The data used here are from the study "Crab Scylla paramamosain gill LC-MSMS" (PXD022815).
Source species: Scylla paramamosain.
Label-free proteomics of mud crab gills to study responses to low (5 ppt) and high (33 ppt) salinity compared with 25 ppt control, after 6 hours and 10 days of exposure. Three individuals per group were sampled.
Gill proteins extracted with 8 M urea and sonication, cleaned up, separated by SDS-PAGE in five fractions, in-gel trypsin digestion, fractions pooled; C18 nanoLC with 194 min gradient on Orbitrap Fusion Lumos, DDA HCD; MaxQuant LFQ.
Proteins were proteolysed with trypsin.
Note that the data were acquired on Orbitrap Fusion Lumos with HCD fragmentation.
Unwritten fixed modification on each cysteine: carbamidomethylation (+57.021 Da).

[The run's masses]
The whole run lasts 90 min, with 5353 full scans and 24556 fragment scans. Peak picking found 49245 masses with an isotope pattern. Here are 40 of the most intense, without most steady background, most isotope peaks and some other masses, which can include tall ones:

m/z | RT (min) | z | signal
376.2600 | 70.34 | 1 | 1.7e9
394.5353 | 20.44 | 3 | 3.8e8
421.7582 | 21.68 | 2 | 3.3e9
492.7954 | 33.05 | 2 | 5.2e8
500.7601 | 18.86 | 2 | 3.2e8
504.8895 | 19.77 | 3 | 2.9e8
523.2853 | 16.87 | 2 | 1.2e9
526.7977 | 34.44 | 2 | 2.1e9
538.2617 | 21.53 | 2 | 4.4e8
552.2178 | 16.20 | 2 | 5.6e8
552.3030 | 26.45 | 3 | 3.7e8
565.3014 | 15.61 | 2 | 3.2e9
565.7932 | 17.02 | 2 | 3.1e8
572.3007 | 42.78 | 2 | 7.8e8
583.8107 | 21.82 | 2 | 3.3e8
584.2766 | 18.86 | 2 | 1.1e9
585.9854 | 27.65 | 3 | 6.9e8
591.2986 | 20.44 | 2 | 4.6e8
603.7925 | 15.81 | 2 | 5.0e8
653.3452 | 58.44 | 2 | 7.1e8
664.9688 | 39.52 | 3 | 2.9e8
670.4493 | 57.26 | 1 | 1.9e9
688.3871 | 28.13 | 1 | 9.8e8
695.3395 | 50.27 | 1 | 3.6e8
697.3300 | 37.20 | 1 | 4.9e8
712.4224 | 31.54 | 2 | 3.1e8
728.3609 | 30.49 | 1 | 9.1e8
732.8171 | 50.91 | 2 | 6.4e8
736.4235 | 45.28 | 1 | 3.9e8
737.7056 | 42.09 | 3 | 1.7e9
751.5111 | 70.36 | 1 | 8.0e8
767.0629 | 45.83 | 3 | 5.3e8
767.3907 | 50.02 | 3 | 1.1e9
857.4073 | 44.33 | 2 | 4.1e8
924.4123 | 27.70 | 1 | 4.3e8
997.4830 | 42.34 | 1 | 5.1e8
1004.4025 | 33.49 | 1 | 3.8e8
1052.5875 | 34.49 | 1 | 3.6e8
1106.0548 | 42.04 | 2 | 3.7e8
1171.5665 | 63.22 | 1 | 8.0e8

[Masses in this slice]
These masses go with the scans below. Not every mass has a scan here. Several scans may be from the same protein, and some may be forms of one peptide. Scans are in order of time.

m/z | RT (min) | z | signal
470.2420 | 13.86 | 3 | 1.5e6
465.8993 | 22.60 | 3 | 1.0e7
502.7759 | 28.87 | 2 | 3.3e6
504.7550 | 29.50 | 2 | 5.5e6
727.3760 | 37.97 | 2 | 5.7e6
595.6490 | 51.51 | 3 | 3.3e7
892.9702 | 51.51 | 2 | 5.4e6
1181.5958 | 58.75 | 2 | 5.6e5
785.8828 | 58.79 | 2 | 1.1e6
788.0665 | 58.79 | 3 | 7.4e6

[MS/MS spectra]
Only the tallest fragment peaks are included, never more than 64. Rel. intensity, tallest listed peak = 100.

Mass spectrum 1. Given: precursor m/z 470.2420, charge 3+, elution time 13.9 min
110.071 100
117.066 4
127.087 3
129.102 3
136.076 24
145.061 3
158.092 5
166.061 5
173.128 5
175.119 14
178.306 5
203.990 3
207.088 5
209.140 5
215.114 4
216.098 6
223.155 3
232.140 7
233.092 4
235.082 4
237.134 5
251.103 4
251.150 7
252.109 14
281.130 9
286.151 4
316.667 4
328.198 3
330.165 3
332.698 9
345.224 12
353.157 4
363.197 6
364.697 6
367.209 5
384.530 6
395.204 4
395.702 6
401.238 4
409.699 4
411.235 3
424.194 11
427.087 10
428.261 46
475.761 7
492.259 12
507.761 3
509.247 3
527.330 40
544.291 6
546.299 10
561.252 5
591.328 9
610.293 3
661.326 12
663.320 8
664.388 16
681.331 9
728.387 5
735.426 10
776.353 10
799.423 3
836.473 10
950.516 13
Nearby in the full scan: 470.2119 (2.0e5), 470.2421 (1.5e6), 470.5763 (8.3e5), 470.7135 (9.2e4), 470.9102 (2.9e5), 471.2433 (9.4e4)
Peptide call: GSLHNTAHVM(+15.99)LGR
ID confidence: 0.99
Annotation: 110.071 H immonium | 117.066 a_2+ | 145.061 b_2+ | 158.092 y_1-NH3+ | 175.119 y_1+ | 215.114 y_2-NH3+ | 232.140 y_2+ | 328.198 y_3-NH3+ | 332.698 y_6-CH4SO++ | 345.224 y_3+ | 353.157 HNT internal | 364.697 y_6++ | 367.209 a_4+ | 384.530 y_10+++ | 395.204 b_4+ | 409.699 b_8++ | 424.194 HNTA internal | 428.261 y_4-CH4SO+ | 475.761 y_9-CH4SO++ | 492.259 y_4+ | 507.761 y_9++ | 509.247 b_5+ | 527.330 y_5-CH4SO+ | 591.328 y_5+ | 610.293 b_6+ | 663.320 b_7-H2O+ | 664.388 y_6-CH4SO+ | 681.331 b_7+ | 728.387 y_6+ | 735.426 y_7-CH4SO+ | 799.423 y_7+ | 836.473 y_8-CH4SO+ | 950.516 y_9-CH4SO+

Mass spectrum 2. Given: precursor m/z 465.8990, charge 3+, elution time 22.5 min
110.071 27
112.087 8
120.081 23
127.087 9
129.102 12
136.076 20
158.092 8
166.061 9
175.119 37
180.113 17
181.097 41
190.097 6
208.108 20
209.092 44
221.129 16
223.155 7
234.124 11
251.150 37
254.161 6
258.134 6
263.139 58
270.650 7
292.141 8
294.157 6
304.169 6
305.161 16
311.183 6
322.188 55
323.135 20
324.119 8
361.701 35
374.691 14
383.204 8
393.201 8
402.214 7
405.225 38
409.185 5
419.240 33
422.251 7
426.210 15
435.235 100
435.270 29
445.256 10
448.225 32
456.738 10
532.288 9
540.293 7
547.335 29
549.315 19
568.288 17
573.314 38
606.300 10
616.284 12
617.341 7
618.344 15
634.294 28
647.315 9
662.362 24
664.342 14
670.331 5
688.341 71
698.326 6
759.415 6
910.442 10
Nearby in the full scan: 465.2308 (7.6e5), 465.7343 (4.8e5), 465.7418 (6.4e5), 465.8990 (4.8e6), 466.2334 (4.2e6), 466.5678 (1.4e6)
Peptide call: LHK(+43.01)YM(+15.99)DNIFR
ID confidence: 0.90
Annotation: 110.071 H immonium | 112.087 R-NH3 immonium | 120.081 F immonium | 136.076 Y immonium | 158.092 y_1-NH3+ | 175.119 y_1+ | 223.155 a_2+ | 251.150 b_2+ | 305.161 y_2-NH3+ | 322.188 y_2+ | 405.225 b_3-NH3+ | 422.251 b_3+ | 435.270 y_3+ | 532.288 y_4-NH3+ | 549.315 y_4+ | 568.288 b_4-NH3+ | 647.315 y_5-NH3+ | 664.342 y_5+ | 910.442 y_7-CH4SO+

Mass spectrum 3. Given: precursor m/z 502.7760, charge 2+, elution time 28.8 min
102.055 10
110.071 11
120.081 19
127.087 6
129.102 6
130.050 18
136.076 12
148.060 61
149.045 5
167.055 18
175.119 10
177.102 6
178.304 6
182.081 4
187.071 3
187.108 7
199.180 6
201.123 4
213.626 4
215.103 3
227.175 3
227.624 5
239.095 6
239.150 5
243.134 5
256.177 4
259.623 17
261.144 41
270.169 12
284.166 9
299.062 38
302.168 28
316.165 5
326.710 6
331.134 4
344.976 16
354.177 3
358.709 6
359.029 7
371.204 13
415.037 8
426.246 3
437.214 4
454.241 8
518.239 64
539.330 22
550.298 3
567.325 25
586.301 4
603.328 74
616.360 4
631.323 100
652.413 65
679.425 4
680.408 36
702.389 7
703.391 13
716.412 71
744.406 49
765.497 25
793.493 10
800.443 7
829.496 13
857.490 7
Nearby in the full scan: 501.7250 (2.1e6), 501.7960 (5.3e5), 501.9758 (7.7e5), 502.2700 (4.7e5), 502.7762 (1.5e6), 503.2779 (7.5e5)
Peptide call: VRDM(+15.99)LILE
ID confidence: 0.99
Annotation: 102.055 E immonium | 130.050 y_1-H2O+ | 148.060 y_1+ | 239.150 b_2-NH3+ | 243.134 y_2-H2O+ | 256.177 b_2+ | 259.623 b_4++ | 261.144 y_2+ | 316.165 b_5++ | 354.177 b_3-NH3+ | 371.204 b_3+ | 454.241 b_4-CH4SO+ | 518.239 b_4+ | 567.325 b_5-CH4SO+ | 603.328 a_5+ | 631.323 b_5+ | 680.408 b_6-CH4SO+ | 716.412 a_6+ | 744.406 b_6+ | 793.493 b_7-CH4SO+ | 829.496 a_7+ | 857.490 b_7+

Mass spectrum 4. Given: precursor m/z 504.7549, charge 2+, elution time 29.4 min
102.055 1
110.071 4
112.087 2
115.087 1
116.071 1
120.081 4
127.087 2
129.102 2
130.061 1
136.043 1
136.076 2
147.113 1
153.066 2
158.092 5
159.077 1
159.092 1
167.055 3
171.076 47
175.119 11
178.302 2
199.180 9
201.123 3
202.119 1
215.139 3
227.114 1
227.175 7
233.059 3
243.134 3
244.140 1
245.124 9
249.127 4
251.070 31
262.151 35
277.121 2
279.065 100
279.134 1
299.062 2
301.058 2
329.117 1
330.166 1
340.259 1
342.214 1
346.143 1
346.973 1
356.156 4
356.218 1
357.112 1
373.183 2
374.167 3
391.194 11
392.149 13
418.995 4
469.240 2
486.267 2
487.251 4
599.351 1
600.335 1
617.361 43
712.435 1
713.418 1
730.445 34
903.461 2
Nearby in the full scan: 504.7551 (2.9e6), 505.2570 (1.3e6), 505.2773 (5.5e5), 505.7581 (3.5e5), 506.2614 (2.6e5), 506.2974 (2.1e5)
Peptide call: DM(+31.99)LILESR
ID confidence: 0.85
Other contenders: other (prob. 0.15)
Annotation: 102.055 E immonium | 112.087 R-NH3 immonium | 158.092 y_1-NH3+ | 175.119 y_1+ | 199.180 LI-CO internal | 215.139 LE-CO internal | 227.175 LI internal | 243.134 LE internal | 244.140 y_2-H2O+ | 245.124 y_2-NH3+ | 249.127 M(+31.99)L-CO internal | 251.070 a_2+ | 262.151 y_2+ | 277.121 M(+31.99)L internal | 279.065 b_2+ | 330.166 LES internal | 340.259 LIL internal | 356.218 ILE internal | 373.183 y_3-H2O+ | 374.167 y_3-NH3+ | 391.194 y_3+ | 392.149 b_3+ | 486.267 y_4-H2O+ | 487.251 y_4-NH3+ | 599.351 y_5-H2O+ | 600.335 y_5-NH3+ | 617.361 y_5+ | 712.435 y_6-H2O+ | 713.418 y_6-NH3+ | 730.445 y_6+

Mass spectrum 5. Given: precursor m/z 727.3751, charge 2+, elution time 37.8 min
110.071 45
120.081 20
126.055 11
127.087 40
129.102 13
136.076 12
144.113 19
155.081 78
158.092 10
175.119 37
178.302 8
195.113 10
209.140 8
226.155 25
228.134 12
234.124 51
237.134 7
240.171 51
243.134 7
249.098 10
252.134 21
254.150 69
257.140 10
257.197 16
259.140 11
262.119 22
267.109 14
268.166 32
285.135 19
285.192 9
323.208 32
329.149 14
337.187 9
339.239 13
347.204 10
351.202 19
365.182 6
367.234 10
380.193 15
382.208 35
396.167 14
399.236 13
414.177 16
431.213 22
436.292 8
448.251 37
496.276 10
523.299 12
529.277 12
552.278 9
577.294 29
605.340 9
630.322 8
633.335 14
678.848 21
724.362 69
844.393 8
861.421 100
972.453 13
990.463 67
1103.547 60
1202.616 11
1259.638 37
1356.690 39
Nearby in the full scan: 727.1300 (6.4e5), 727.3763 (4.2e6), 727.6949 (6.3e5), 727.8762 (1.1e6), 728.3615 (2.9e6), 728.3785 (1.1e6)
Peptide call: PPGVLEHFETATR
ID confidence: 0.99
Annotation: 110.071 H immonium | 120.081 F immonium | 127.087 PG-CO internal | 155.081 PG internal | 158.092 y_1-NH3+ | 175.119 y_1+ | 195.113 b_2+ | 234.124 b_3-H2O+ | 243.134 LE internal | 249.098 EH-H2O internal | 252.134 b_3+ | 254.150 PGV internal | 257.140 HF-CO internal | 259.140 y_2-NH3+ | 267.109 EH internal | 285.135 HF internal | 323.208 a_4+ | 347.204 y_3+ | 351.202 b_4+ | 367.234 PGVL internal | 380.193 LEH internal | 396.167 EHF-H2O internal | 414.177 EHF internal | 431.213 y_7++ | 448.251 y_4+ | 496.276 PGVLE internal | 552.278 y_9++ | 577.294 y_5+ | 630.322 y_11++ | 633.335 PGVLEH internal | 678.848 y_12++ | 724.362 y_6+ | 844.393 y_7-NH3+ | 861.421 y_7+ | 972.453 y_8-H2O+ | 990.463 y_8+ | 1103.547 y_9+ | 1202.616 y_10+ | 1259.638 y_11+ | 1356.690 y_12+

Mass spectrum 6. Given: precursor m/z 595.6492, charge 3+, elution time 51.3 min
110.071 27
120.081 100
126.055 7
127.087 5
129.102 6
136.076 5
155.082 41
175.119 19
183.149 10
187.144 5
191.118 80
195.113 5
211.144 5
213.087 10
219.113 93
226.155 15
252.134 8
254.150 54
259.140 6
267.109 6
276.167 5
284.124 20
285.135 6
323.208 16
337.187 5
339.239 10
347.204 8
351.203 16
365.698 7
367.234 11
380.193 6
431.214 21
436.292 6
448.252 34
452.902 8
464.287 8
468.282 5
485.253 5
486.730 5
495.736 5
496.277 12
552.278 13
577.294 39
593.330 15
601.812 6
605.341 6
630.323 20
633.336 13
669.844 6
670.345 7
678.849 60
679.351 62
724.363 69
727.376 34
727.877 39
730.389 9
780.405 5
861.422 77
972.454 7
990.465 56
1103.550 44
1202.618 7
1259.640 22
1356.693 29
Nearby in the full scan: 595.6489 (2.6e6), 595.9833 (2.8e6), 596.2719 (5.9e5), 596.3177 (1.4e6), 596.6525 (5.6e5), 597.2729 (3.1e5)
Relative to scan 5, the neutral mass is about 331.19 Da heavier. Shared peaks include that scan's y_8+, y_9+, y_9++, y_10+, y_11+, y_11++, y_12+ and y_12++.
Peptide call: FALPPGVLEHFETATR
ID confidence: 0.99
Annotation: 110.071 H immonium | 120.081 F immonium | 127.087 PG-CO internal | 155.082 PG internal | 175.119 y_1+ | 183.149 LP-CO internal | 191.118 a_2+ | 195.113 PP internal | 211.144 LP internal | 219.113 b_2+ | 252.134 PPG internal | 254.150 PGV internal | 259.140 y_2-NH3+ | 267.109 EH internal | 276.167 y_2+ | 285.135 HF internal | 347.204 y_3+ | 351.203 PPGV internal | 367.234 PGVL internal | 380.193 LEH internal | 431.214 y_7++ | 448.252 y_4+ | 464.287 PPGVL internal | 485.253 y_13+++ | 486.730 y_8-H2O++ | 495.736 y_8++ | 496.277 PGVLE internal | 552.278 y_9++ | 577.294 y_5+ | 593.330 PPGVLE internal | 601.812 y_10++ | 630.323 y_11++ | 633.336 PGVLEH internal | 669.844 y_12-H2O++ | 670.345 y_12-H2O++ M+1 | 678.849 y_12++ | 679.351 y_12++ M+1 | 724.363 y_6+ | 727.376 y_13++ | 727.877 y_13++ M+1 | 861.422 y_7+ | 972.454 y_8-H2O+ | 990.465 y_8+ | 1103.550 y_9+ | 1202.618 y_10+ | 1259.640 y_11+ | 1356.693 y_12+

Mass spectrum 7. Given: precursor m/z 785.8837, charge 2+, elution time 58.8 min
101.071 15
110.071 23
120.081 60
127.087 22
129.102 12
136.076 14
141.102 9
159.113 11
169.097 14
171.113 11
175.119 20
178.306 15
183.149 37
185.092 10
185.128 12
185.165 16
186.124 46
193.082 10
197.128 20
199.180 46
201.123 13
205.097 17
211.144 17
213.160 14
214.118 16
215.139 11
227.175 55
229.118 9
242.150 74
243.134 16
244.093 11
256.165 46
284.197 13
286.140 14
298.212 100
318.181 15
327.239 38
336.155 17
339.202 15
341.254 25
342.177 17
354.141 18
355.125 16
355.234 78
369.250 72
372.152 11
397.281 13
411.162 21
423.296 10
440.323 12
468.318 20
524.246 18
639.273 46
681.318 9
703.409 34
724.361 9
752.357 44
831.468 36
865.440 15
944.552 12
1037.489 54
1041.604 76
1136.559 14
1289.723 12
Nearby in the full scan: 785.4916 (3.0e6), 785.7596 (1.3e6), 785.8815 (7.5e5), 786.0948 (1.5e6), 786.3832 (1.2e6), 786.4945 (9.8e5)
Peptide call: DTHGIDILGDVIESS
ID confidence: 0.99
Annotation: 110.071 H immonium | 193.082 y_2+ | 354.141 b_3+ | 411.162 b_4+ | 524.246 b_5+ | 639.273 b_6+ | 724.361 b_14-H2O++ | 752.357 b_7+ | 865.440 b_8+ | 1037.489 b_10+ | 1136.559 b_11+

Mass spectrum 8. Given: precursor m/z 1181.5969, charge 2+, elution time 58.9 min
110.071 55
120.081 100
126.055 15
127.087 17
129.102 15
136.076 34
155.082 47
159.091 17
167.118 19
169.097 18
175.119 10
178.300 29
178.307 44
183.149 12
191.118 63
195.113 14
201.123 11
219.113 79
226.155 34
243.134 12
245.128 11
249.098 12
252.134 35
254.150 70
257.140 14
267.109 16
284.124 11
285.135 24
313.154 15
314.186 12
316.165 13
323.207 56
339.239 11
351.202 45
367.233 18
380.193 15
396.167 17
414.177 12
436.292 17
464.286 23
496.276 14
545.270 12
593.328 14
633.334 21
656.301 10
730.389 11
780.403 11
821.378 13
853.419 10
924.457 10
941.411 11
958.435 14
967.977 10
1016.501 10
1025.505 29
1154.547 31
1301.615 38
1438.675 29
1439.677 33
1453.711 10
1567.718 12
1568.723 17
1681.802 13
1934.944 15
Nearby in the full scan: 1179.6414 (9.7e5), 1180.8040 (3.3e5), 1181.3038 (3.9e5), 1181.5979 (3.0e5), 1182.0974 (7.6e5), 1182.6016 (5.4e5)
Relative to scan 6, the neutral mass is about 577.25 Da heavier. The peaks in common include scan 6's b_2+. Shifted by that mass: that scan's y_2+ to 853.419 (y_7+ here), y_3+ to 924.457 (y_8+ here), y_4+ to 1025.505 (y_9+ here), y_5+ to 1154.547 (y_10+ here), y_6+ to 1301.615 (y_11+ here).
Peptide call: FALPPGVLEHFETATRDPAFF
ID confidence: 0.90
Annotation: 110.071 H immonium | 120.081 F immonium | 191.118 a_2+ | 219.113 b_2+ | 252.134 PPG internal | 254.150 PGV internal | 284.124 DPA internal | 313.154 y_2+ | 314.186 b_3-H2O+ | 316.165 PAF internal | 351.202 PPGV internal | 367.233 PGVL internal | 380.193 LEH internal | 396.167 EHF-H2O internal | 414.177 EHF internal | 464.286 PPGVL internal | 496.276 PGVLE internal | 593.328 PPGVLE internal | 633.334 PGVLEH internal | 853.419 y_7+ | 924.457 y_8+ | 1025.505 y_9+ | 1154.547 y_10+ | 1301.615 y_11+ | 1438.675 y_12+ | 1439.677 y_12+ M+1 | 1567.718 y_13+ | 1568.723 y_13+ M+1

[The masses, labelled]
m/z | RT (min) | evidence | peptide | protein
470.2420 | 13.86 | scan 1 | GSLHNTAHVM(+15.99)LGR | Tyrosinase copper-binding domain-containing protein (A0AAW0T582)
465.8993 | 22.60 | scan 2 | LHK(+43.01)YM(+15.99)DNIFR | Tyrosinase copper-binding domain-containing protein (A0AAW0T582)
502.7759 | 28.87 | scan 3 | VRDM(+15.99)LILE | Tyrosinase copper-binding domain-containing protein (A0AAW0T582)
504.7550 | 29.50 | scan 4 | DM(+31.99)LILESR | Tyrosinase copper-binding domain-containing protein (A0AAW0T582)
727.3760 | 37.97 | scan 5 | PPGVLEHFETATR | Tyrosinase copper-binding domain-containing protein (A0AAW0T582)
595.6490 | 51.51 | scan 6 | FALPPGVLEHFETATR | Tyrosinase copper-binding domain-containing protein (A0AAW0T582)
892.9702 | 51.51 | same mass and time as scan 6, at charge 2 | FALPPGVLEHFETATR | Tyrosinase copper-binding domain-containing protein (A0AAW0T582)
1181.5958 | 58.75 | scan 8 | FALPPGVLEHFETATRDPAFF | Tyrosinase copper-binding domain-containing protein (A0AAW0T582)
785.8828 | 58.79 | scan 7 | DTHGIDILGDVIESS | Tyrosinase copper-binding domain-containing protein (A0AAW0T582)
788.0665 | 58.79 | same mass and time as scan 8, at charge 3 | FALPPGVLEHFETATRDPAFF | Tyrosinase copper-binding domain-containing protein (A0AAW0T582)

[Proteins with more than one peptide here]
- Scans 1, 2, 3, 4, 5, 6, 7 and 8: 8 peptides of Tyrosinase copper-binding domain-containing protein (O3P69_015363, A0AAW0T582). These scans cover residues 309-318, 340-354, 364-376, 384-404 and 406-415 of its 676 residues.